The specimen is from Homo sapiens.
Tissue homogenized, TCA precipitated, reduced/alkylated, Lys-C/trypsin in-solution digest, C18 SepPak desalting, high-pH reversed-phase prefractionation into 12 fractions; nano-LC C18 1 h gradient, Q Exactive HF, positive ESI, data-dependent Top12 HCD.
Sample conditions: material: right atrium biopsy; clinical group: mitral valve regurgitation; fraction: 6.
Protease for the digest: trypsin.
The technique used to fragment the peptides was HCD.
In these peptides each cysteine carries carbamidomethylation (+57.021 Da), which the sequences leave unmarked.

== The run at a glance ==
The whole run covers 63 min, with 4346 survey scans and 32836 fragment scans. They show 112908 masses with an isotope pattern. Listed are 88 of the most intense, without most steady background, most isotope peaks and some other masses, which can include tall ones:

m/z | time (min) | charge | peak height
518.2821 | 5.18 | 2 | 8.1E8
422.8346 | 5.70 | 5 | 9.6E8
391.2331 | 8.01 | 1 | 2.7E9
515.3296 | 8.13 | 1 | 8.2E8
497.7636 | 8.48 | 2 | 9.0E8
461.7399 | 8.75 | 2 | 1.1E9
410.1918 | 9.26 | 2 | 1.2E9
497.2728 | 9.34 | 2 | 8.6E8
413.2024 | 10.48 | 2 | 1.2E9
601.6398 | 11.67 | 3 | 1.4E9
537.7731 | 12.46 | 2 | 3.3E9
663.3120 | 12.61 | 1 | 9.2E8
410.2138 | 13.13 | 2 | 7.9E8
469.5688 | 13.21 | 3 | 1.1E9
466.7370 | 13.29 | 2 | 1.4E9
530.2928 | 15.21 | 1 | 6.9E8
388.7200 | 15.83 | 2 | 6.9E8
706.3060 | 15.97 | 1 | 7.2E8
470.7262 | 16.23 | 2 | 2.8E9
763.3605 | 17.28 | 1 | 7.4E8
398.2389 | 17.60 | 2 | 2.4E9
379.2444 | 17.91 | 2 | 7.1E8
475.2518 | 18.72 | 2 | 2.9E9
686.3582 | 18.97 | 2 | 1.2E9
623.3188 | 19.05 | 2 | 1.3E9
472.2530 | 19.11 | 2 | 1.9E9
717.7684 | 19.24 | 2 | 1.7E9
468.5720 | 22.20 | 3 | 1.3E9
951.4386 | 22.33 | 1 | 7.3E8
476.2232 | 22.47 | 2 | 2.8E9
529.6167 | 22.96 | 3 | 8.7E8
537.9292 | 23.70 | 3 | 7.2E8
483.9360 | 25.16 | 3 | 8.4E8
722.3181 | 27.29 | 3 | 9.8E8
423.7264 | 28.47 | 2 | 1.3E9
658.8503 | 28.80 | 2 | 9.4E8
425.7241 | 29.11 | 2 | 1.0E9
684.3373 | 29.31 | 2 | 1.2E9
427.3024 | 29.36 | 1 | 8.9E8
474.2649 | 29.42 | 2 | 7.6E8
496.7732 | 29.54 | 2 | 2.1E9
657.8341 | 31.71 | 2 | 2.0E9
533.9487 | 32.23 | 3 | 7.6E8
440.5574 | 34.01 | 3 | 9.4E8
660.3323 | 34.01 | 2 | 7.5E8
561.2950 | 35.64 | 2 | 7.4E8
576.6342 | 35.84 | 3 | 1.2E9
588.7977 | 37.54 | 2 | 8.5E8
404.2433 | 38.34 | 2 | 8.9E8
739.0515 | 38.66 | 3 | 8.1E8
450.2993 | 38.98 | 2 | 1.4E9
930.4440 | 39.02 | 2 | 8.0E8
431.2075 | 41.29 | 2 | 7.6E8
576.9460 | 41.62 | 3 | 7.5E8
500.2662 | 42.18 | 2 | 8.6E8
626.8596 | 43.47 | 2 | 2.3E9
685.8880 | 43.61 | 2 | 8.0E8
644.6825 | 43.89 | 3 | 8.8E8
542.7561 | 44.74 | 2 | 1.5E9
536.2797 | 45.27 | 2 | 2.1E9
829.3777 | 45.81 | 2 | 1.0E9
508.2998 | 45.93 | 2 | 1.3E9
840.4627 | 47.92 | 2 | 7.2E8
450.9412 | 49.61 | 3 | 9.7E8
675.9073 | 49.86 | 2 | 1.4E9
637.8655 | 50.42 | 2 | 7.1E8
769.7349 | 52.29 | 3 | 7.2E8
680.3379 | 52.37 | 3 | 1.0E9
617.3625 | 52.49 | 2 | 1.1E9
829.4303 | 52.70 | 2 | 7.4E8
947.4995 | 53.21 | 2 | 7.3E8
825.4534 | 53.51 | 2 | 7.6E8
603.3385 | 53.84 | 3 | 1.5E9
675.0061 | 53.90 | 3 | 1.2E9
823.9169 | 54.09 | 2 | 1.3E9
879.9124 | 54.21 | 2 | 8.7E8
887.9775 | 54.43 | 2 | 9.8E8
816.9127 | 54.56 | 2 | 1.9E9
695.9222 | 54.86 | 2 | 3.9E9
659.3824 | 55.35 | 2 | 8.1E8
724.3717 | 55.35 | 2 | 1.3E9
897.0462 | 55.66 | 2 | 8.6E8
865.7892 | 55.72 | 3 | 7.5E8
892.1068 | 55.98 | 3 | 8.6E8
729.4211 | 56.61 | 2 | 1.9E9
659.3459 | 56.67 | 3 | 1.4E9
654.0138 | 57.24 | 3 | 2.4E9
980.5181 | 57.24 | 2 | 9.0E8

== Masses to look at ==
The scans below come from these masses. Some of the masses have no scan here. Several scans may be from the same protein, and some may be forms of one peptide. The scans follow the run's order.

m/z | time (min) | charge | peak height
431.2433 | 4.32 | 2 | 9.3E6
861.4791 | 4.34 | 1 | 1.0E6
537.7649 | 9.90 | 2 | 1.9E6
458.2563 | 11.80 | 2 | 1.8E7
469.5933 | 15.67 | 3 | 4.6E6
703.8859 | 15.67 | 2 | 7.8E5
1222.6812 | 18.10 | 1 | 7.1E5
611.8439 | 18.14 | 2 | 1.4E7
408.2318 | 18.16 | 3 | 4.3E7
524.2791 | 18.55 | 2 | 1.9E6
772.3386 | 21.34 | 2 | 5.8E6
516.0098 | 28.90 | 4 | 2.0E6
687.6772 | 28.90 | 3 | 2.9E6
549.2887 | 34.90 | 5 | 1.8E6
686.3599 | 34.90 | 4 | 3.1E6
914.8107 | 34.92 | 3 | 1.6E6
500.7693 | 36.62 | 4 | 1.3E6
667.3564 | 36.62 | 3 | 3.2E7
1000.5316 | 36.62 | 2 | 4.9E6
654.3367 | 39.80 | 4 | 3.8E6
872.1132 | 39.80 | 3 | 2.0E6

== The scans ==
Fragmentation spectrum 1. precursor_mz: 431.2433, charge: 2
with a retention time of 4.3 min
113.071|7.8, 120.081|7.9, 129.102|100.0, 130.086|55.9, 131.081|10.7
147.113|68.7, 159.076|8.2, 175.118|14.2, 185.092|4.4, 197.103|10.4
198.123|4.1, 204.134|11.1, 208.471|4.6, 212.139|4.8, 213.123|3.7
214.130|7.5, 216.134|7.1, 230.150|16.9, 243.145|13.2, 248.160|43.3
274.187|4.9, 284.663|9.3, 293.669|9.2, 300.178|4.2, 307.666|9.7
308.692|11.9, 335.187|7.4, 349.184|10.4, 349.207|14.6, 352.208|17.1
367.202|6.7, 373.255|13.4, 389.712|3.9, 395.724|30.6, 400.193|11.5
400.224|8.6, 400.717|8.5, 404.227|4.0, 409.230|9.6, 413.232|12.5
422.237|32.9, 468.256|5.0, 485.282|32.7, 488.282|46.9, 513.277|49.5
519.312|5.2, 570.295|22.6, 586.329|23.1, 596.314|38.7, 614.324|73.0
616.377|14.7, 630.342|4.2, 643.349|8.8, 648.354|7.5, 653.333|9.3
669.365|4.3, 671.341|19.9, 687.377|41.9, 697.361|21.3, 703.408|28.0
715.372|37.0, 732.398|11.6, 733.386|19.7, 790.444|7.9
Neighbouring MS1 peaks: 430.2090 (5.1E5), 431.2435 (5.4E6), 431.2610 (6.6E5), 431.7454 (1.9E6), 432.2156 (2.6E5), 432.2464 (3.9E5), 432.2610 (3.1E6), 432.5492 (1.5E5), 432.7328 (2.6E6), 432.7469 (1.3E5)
Match: GREGITTK
Reliability: 0.99
Source protein: Titin (TTN, Q8WZ42)
Fragment assignments: 147.113 is y1 | 248.160 is y2 | 349.207 is y3 | 519.312 is y5 | 648.354 is y6 | 214.130 is b2 | 400.193 is b4 | 513.277 is b5 | 614.324 is b6 | 307.666 is b6++ | 715.372 is b7 | 129.102 is y1-H2O | 130.086 is y1-NH3 | 230.150 is y2-H2O | 630.342 is y6-H2O | 197.103 is b2-NH3 | 596.314 is b6-H2O | 697.361 is b7-H2O | 349.184 is b7-H2O++ | 485.282 is a5 | 586.329 is a6 | 687.377 is a7 | 422.237 is parent-H2O++

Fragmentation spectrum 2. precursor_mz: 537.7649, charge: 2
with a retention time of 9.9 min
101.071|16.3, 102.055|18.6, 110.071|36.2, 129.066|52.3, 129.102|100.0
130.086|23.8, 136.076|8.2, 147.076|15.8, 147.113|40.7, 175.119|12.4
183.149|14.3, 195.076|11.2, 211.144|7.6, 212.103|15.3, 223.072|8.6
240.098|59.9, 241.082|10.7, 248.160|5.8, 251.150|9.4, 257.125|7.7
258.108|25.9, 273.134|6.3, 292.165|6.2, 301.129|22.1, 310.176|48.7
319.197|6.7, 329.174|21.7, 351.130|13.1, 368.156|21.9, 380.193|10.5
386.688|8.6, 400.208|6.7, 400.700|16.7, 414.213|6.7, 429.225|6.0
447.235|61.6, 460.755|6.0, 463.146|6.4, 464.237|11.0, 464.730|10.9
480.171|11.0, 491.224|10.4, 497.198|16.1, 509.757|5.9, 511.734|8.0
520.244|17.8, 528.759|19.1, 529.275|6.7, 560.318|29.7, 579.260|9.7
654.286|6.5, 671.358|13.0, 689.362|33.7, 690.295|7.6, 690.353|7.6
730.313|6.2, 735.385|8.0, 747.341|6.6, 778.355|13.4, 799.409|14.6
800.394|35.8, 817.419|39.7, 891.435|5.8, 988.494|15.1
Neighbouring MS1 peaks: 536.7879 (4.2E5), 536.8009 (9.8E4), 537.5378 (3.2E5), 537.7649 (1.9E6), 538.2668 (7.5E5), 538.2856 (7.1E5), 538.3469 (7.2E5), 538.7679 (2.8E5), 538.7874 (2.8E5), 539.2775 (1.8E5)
Match: EQQEIHYK
Reliability: 0.99
Source protein: a variant or close relative of Titin (TTN, Q8WZ42)
Fragment assignments: 147.113 is y1 | 310.176 is y2 | 447.235 is y3 | 560.318 is y4 | 689.362 is y5 | 817.419 is y6 | 258.108 is b2 | 129.102 is y1-H2O | 130.086 is y1-NH3 | 292.165 is y2-H2O | 429.225 is y3-H2O | 799.409 is y6-H2O | 800.394 is y6-NH3 | 400.208 is y6-H2O++ | 400.700 is y6-NH3++ | 464.237 is y7-H2O++ | 464.730 is y7-NH3++ | 240.098 is b2-H2O | 241.082 is b2-NH3 | 368.156 is b3-H2O | 497.198 is b4-H2O | 747.341 is b6-H2O | 102.055 is a1 | 528.759 is parent-H2O++ | 251.150 is IH internal | 257.125 is QQ internal | 273.134 is HY-CO internal | 301.129 is HY internal | 380.193 is EIH internal | 414.213 is IHY internal | 101.071 is imm Q | 110.071 is imm H | 136.076 is imm Y

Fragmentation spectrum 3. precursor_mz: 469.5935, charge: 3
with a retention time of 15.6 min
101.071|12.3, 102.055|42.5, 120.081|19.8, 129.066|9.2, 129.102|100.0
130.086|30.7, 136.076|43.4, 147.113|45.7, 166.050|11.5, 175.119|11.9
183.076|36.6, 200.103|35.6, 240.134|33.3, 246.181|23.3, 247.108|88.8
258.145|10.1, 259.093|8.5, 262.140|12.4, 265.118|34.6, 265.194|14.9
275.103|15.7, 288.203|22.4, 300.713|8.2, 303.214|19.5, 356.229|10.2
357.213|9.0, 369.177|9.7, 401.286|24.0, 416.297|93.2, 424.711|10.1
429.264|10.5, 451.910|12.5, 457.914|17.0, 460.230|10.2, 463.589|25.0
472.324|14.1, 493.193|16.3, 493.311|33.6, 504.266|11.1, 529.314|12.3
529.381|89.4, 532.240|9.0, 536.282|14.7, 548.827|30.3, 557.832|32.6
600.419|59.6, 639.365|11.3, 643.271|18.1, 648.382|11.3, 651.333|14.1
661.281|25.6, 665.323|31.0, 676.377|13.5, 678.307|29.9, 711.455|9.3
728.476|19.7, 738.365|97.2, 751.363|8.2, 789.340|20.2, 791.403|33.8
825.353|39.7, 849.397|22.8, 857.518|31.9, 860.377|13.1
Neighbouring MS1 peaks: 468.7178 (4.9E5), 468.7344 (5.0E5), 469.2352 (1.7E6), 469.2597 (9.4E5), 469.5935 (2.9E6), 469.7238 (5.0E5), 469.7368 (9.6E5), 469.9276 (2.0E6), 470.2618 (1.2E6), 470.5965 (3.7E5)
Match: EYEKEQALIRK
Reliability: 0.99
Source protein: Titin (TTN, Q8WZ42)
Fragment assignments: 147.113 is y1 | 303.214 is y2 | 416.297 is y3 | 529.381 is y4 | 265.194 is y4++ | 600.419 is y5 | 300.713 is y5++ | 728.476 is y6 | 857.518 is y7 | 429.264 is y7++ | 493.311 is y8++ | 557.832 is y9++ | 639.365 is y10++ | 129.102 is y1-H2O | 130.086 is y1-NH3 | 711.455 is y6-NH3 | 356.229 is y6-NH3++ | 548.827 is y9-H2O++ | 275.103 is b2-H2O | 532.240 is b4-H2O | 661.281 is b5-H2O | 789.340 is b6-H2O | 860.377 is b7-H2O | 102.055 is a1 | 265.118 is a2 | 463.589 is parent-H2O+++ | 200.103 is QA internal | 240.134 is EK-H2O internal | 258.145 is EK internal | 101.071 is imm Q | 136.076 is imm Y

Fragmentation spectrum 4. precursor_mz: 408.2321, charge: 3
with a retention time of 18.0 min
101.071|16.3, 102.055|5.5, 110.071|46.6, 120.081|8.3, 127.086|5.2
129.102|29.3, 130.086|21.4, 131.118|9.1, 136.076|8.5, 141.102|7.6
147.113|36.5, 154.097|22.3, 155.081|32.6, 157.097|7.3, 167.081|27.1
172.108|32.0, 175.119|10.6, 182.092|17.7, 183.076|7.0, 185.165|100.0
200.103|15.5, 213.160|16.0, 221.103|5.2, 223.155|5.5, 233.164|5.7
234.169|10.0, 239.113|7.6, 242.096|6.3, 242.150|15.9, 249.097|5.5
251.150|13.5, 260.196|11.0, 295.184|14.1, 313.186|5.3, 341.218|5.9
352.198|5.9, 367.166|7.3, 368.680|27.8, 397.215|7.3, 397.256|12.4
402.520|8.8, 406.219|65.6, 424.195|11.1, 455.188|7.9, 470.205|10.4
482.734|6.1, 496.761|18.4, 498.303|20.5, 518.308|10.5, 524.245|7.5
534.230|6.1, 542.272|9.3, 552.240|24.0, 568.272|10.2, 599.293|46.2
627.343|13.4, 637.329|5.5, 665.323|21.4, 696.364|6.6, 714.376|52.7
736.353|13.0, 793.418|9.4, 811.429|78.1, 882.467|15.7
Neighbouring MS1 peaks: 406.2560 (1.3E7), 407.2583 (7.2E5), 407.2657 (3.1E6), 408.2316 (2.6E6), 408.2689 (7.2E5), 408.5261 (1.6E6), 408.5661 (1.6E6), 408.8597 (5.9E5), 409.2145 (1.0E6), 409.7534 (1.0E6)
Match: VIQAPSETHIK
Reliability: 0.99
Source protein: Titin (TTN, Q8WZ42)
Fragment assignments: 147.113 is y1 | 260.196 is y2 | 397.256 is y3 | 498.303 is y4 | 627.343 is y5 | 714.376 is y6 | 811.429 is y7 | 406.219 is y7++ | 882.467 is y8 | 213.160 is b2 | 341.218 is b3 | 129.102 is y1-H2O | 130.086 is y1-NH3 | 696.364 is y6-H2O | 793.418 is y7-H2O | 397.215 is y7-H2O++ | 496.761 is y9-H2O++ | 185.165 is a2 | 172.108 is QA-CO internal | 200.103 is QA internal | 221.103 is TH-H2O internal | 223.155 is HI-CO internal | 239.113 is TH internal | 242.150 is IQ internal | 251.150 is HI internal | 313.186 is IQA internal | 352.198 is THI internal | 455.188 is SETH internal | 552.240 is PSETH internal | 665.323 is PSETHI internal | 101.071 is imm Q | 102.055 is imm E | 110.071 is imm H

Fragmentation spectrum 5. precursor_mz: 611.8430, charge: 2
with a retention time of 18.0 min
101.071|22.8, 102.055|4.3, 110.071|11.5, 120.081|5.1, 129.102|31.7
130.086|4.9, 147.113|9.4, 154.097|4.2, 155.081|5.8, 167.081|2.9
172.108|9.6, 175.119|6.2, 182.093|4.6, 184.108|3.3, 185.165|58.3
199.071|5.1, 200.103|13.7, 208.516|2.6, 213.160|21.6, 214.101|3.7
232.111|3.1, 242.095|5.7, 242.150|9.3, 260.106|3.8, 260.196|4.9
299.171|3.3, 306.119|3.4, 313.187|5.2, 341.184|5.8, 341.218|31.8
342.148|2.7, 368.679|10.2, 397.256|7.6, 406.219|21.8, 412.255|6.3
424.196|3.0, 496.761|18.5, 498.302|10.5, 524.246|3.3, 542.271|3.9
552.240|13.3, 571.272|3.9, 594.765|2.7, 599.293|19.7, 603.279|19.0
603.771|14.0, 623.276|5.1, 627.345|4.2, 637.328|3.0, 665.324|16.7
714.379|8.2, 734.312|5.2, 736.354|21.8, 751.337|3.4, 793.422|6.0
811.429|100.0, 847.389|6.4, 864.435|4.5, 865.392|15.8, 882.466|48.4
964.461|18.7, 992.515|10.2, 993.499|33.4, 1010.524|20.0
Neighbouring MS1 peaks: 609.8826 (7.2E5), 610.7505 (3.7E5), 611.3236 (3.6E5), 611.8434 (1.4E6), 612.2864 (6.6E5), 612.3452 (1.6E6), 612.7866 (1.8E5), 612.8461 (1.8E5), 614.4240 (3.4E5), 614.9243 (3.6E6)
The same neutral mass as scan 4, at another charge and at about the same time. Recurring here: that scan's y2, y3, y4, y5, y6, y7, y7++ and y8.
Match: VIQAPSETHIK
Reliability: 0.99
Source protein: Titin (TTN, Q8WZ42)
Fragment assignments: 147.113 is y1 | 260.196 is y2 | 397.256 is y3 | 498.302 is y4 | 627.345 is y5 | 714.379 is y6 | 811.429 is y7 | 406.219 is y7++ | 882.466 is y8 | 1010.524 is y9 | 213.160 is b2 | 341.218 is b3 | 412.255 is b4 | 129.102 is y1-H2O | 130.086 is y1-NH3 | 793.422 is y7-H2O | 992.515 is y9-H2O | 993.499 is y9-NH3 | 496.761 is y9-H2O++ | 185.165 is a2 | 172.108 is QA-CO internal | 200.103 is QA internal | 242.150 is IQ internal | 313.187 is IQA internal | 552.240 is PSETH internal | 665.324 is PSETHI internal | 101.071 is imm Q | 102.055 is imm E | 110.071 is imm H

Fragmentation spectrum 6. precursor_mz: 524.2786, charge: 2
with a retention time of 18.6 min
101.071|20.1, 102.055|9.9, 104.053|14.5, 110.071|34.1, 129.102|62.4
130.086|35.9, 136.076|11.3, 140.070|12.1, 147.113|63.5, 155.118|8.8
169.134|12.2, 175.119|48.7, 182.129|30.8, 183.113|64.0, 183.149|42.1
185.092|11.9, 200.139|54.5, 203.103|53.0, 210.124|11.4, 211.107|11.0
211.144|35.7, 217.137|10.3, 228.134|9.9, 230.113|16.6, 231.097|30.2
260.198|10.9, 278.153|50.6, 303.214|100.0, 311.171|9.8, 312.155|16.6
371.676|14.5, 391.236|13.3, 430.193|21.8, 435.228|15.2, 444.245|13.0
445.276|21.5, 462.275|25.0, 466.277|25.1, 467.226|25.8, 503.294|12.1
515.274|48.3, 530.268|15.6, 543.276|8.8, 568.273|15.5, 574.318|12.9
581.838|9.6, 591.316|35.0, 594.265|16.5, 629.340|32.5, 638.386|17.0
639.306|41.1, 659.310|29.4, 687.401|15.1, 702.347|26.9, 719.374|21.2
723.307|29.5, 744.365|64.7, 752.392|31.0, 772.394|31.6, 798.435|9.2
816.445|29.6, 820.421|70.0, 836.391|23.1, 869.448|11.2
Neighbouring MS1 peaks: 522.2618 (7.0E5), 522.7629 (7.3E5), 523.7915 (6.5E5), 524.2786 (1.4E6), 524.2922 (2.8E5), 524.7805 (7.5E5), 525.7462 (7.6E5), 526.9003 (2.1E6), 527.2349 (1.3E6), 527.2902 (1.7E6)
Match: QVTQEAIMK
Reliability: 0.99
Source protein: a variant or close relative of Titin (TTN, Q8WZ42)
Fragment assignments: 147.113 is y1 | 278.153 is y2 | 391.236 is y3 | 462.275 is y4 | 591.316 is y5 | 719.374 is y6 | 820.421 is y7 | 228.134 is b2 | 129.102 is y1-H2O | 130.086 is y1-NH3 | 702.347 is y6-NH3 | 210.124 is b2-H2O | 211.107 is b2-NH3 | 311.171 is b3-H2O | 312.155 is b3-NH3 | 568.273 is b5-H2O | 639.306 is b6-H2O | 752.392 is b7-H2O | 101.071 is a1 | 200.139 is a2 | 515.274 is parent-H2O++ | 430.193 is TQEA internal | 102.055 is imm E | 104.053 is imm M

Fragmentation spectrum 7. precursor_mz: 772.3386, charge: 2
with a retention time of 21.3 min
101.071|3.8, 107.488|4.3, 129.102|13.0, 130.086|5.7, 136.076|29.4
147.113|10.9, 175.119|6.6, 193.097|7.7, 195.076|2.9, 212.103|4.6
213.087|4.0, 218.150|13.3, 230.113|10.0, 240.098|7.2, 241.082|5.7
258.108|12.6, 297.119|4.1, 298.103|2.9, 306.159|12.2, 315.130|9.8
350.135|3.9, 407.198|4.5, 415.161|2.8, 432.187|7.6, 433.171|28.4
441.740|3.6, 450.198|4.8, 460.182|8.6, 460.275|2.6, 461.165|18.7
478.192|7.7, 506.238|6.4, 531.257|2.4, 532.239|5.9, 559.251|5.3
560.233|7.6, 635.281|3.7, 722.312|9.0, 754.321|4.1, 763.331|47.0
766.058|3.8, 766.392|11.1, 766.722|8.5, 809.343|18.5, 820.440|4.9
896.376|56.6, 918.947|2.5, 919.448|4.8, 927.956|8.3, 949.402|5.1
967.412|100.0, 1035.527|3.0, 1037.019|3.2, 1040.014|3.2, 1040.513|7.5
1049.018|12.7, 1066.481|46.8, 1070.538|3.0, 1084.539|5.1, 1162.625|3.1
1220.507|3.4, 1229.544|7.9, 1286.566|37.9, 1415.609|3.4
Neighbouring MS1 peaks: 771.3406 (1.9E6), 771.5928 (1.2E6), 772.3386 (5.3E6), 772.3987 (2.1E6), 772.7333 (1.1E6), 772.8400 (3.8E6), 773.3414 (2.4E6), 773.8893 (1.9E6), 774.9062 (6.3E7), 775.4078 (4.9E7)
Match: QEGYVASSSEAEMR
Reliability: 0.99
Source protein: Titin (TTN, Q8WZ42)
Fragment assignments: 175.119 is y1 | 306.159 is y2 | 506.238 is y4 | 635.281 is y5 | 722.312 is y6 | 809.343 is y7 | 896.376 is y8 | 967.412 is y9 | 1066.481 is y10 | 1229.544 is y11 | 1286.566 is y12 | 1415.609 is y13 | 258.108 is b2 | 315.130 is b3 | 478.192 is b4 | 949.402 is y9-H2O | 240.098 is b2-H2O | 241.082 is b2-NH3 | 297.119 is b3-H2O | 298.103 is b3-NH3 | 460.182 is b4-H2O | 461.165 is b4-NH3 | 559.251 is b5-H2O | 560.233 is b5-NH3 | 1220.507 is b12-H2O | 101.071 is a1 | 230.113 is a2 | 450.198 is a4 | 763.331 is parent-H2O++ | 350.135 is EGY internal | 136.076 is imm Y

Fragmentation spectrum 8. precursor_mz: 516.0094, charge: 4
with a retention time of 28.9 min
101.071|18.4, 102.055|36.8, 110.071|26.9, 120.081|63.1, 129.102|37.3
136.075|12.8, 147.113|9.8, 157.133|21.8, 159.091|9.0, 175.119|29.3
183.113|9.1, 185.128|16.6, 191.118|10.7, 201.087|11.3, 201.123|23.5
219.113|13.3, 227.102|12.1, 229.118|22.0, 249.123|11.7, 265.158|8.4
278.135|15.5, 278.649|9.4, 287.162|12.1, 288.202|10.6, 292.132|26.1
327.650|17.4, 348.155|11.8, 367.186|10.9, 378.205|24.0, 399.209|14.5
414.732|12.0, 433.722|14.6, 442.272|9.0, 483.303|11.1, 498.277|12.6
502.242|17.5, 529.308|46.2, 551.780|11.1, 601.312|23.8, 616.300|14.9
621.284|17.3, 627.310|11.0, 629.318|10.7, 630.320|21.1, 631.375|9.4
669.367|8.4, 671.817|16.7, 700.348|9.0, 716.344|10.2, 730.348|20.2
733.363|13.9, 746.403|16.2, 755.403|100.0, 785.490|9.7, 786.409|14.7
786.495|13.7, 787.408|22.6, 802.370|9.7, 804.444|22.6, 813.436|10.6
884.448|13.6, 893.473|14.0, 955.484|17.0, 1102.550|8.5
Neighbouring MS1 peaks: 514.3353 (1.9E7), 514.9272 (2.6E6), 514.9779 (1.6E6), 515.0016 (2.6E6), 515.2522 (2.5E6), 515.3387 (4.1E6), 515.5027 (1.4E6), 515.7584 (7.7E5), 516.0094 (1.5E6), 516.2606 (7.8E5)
Match: CKVNVEVEFAEPEPERK via the M+1 peak
Reliability: 0.99
Source protein: Titin (TTN, Q8WZ42)
Fragment assignments: 147.113 is y1 | 529.308 is y4 | 265.158 is y4++ | 755.403 is y6 | 378.205 is y6++ | 884.448 is y7 | 955.484 is y8 | 1102.550 is y9 | 551.780 is y9++ | 616.300 is y10++ | 502.242 is b4 | 601.312 is b5 | 730.348 is b6 | 129.102 is y1-H2O | 433.722 is y7-H2O++ | 348.155 is EFA internal | 102.055 is imm E | 120.081 is imm F

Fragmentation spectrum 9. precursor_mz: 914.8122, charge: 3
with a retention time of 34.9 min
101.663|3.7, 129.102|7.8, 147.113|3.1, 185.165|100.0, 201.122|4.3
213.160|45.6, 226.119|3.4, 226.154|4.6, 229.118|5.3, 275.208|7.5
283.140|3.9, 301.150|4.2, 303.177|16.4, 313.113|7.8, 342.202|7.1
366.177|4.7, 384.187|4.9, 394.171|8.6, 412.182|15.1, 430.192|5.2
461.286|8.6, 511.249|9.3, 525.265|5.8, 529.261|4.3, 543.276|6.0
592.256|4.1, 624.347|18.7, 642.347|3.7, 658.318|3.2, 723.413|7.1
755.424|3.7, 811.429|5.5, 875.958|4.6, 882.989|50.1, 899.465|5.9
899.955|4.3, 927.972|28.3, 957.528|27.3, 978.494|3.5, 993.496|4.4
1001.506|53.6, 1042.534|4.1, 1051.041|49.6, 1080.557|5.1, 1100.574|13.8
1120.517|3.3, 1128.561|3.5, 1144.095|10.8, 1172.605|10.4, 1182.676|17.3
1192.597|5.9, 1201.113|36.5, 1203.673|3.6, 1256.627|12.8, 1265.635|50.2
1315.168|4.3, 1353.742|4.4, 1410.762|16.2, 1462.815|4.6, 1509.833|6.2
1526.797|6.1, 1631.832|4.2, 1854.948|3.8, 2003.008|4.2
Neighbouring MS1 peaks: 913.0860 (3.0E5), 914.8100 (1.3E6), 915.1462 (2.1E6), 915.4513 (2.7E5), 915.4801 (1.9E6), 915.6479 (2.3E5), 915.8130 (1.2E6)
Match: LVEGGSVVFGCQVGGNPKPHVYWKK
Reliability: 0.99
Source protein: Titin (TTN, Q8WZ42)
Fragment assignments: 147.113 is y1 | 275.208 is y2 | 461.286 is y3 | 624.347 is y4 | 723.413 is y5 | 957.528 is y7 | 1182.676 is y9 | 1353.742 is y11 | 1410.762 is y12 | 1509.833 is y13 | 755.424 is y13++ | 899.465 is y15++ | 1854.948 is y16 | 927.972 is y16++ | 1001.506 is y17++ | 1051.041 is y18++ | 1100.574 is y19++ | 1144.095 is y20++ | 1172.605 is y21++ | 1201.113 is y22++ | 1265.635 is y23++ | 1315.168 is y24++ | 213.160 is b2 | 342.202 is b3 | 543.276 is b6 | 642.347 is b7 | 129.102 is y1-H2O | 1042.534 is y18-NH3++ | 1192.597 is y22-NH3++ | 1256.627 is y23-H2O++ | 525.265 is b6-H2O | 185.165 is a2 | 201.122 is VE-CO internal | 226.154 is PK internal | 229.118 is VE internal | 301.150 is GGSV internal | 811.429 is PHVYWK internal

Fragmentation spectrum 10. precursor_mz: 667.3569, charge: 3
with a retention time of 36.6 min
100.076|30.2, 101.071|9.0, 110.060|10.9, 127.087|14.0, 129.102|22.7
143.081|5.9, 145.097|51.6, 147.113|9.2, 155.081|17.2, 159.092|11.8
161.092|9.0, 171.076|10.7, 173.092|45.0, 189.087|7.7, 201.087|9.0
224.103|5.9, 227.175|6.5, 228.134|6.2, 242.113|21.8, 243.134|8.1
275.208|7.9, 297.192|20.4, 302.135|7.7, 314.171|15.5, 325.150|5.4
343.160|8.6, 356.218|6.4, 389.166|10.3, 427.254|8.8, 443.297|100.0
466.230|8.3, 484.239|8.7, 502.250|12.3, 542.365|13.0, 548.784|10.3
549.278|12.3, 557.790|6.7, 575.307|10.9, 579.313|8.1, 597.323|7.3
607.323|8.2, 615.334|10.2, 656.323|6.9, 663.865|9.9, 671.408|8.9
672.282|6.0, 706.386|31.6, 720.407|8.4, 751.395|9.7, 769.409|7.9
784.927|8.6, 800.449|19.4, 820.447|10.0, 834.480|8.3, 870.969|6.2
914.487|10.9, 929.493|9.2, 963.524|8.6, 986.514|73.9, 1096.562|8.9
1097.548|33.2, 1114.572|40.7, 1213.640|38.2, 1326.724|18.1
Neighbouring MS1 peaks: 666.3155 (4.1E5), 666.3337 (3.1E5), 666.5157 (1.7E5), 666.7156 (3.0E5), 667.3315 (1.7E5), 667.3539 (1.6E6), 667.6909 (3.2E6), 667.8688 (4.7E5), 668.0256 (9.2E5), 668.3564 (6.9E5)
Match: ATSTAELLVQGEEEVPAKK
Reliability: 0.99
Source protein: Titin (TTN, Q8WZ42)
Fragment assignments: 147.113 is y1 | 275.208 is y2 | 443.297 is y4 | 542.365 is y5 | 671.408 is y6 | 800.449 is y7 | 929.493 is y8 | 986.514 is y9 | 1114.572 is y10 | 557.790 is y10++ | 1213.640 is y11 | 607.323 is y11++ | 1326.724 is y12 | 663.865 is y12++ | 720.407 is y13++ | 784.927 is y14++ | 820.447 is y15++ | 870.969 is y16++ | 914.487 is y17++ | 173.092 is b2 | 129.102 is y1-H2O | 1096.562 is y10-H2O | 1097.548 is y10-NH3 | 548.784 is y10-H2O++ | 549.278 is y10-NH3++ | 155.081 is b2-H2O | 242.113 is b3-H2O | 343.160 is b4-H2O | 656.323 is b7-H2O | 769.409 is b8-H2O | 145.097 is a2 | 161.092 is TS-CO internal | 171.076 is TS-H2O internal | 189.087 is TS internal | 201.087 is AE internal | 227.175 is LL internal | 228.134 is VQ internal | 243.134 is EL internal | 297.192 is PAK internal | 302.135 is TAE internal | 314.171 is AEL internal | 356.218 is ELL internal | 389.166 is STAE internal | 427.254 is AELL internal | 101.071 is imm Q

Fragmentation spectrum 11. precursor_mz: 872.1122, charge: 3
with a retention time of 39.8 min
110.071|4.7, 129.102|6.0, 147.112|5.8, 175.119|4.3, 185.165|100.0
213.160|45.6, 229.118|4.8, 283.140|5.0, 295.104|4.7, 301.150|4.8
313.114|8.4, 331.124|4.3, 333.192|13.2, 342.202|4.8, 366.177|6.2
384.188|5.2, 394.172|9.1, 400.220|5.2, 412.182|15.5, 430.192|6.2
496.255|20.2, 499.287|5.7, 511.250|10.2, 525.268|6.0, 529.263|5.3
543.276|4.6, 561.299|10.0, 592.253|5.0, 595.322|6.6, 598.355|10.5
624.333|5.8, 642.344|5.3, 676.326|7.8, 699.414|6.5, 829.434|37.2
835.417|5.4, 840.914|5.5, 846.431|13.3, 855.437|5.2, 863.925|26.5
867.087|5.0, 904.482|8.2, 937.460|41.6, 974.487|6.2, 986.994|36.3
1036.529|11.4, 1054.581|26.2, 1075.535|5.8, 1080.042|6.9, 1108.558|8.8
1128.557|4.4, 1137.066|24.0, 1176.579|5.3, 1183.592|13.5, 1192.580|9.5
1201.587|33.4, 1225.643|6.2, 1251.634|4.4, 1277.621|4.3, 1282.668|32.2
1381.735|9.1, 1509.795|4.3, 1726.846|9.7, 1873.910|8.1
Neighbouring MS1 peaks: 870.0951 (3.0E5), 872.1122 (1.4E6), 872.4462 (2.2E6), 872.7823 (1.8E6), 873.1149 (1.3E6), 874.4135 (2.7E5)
Compared with scan 9, the neutral mass is about 128.10 Da lighter. The peaks in common include that scan's b2, b3, b6, b7 and y1. Moved by the same mass: scan 9's y3 to 333.192 (y2 here), y4 to 496.255 (y3 here), y5 to 595.322 (y4 here), y7 to 829.434 (y6 here), y9 to 1054.581 (y8 here).
Match: LVEGGSVVFGCQVGGNPKPHVYWK
Reliability: 0.99
Source protein: Titin (TTN, Q8WZ42)
Fragment assignments: 147.112 is y1 | 333.192 is y2 | 496.255 is y3 | 595.322 is y4 | 829.434 is y6 | 1054.581 is y8 | 1225.643 is y10 | 1282.668 is y11 | 1381.735 is y12 | 1509.795 is y13 | 835.417 is y14++ | 1726.846 is y15 | 863.925 is y15++ | 1873.910 is y16 | 937.460 is y16++ | 986.994 is y17++ | 1036.529 is y18++ | 1080.042 is y19++ | 1108.558 is y20++ | 1137.066 is y21++ | 1201.587 is y22++ | 213.160 is b2 | 342.202 is b3 | 543.276 is b6 | 642.344 is b7 | 129.102 is y1-H2O | 1128.557 is y21-NH3++ | 1192.580 is y22-H2O++ | 525.268 is b6-H2O | 624.333 is b7-H2O | 185.165 is a2 | 229.118 is VE internal | 301.150 is GGSV internal | 331.124 is EGGS internal | 110.071 is imm H

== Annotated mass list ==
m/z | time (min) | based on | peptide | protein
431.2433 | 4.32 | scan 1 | GREGITTK | TTN
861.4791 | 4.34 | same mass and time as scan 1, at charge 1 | GREGITTK | TTN
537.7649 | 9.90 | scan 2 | EQQEIHYK | a variant or close relative of TTN
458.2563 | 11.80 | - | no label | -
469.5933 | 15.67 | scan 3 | EYEKEQALIRK | TTN
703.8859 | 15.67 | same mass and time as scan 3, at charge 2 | EYEKEQALIRK | TTN
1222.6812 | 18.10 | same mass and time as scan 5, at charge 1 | VIQAPSETHIK | TTN
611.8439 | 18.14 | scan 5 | VIQAPSETHIK | TTN
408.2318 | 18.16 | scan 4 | VIQAPSETHIK | TTN
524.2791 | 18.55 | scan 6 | QVTQEAIMK | a variant or close relative of TTN
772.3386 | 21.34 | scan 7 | QEGYVASSSEAEMR | TTN
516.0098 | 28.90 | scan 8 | CKVNVEVEFAEPEPERK via the M+1 peak | TTN
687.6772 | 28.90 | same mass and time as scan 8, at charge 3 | CKVNVEVEFAEPEPERK via the M+1 peak | TTN
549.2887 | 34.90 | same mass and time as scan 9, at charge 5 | LVEGGSVVFGCQVGGNPKPHVYWKK | TTN
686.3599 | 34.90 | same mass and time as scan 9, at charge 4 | LVEGGSVVFGCQVGGNPKPHVYWKK | TTN
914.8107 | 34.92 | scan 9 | LVEGGSVVFGCQVGGNPKPHVYWKK | TTN
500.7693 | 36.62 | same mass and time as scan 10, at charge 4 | ATSTAELLVQGEEEVPAKK | TTN
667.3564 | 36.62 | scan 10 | ATSTAELLVQGEEEVPAKK | TTN
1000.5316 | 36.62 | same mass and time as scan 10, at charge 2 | ATSTAELLVQGEEEVPAKK | TTN
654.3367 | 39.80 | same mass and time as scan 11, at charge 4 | LVEGGSVVFGCQVGGNPKPHVYWK | TTN
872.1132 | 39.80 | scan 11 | LVEGGSVVFGCQVGGNPKPHVYWK | TTN

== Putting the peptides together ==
- Scans 1, 2, 3, 4, 5, 6, 7, 8, 9, 10 and 11: 10 peptides of Titin (TTN, Q8WZ42) or of its close relatives.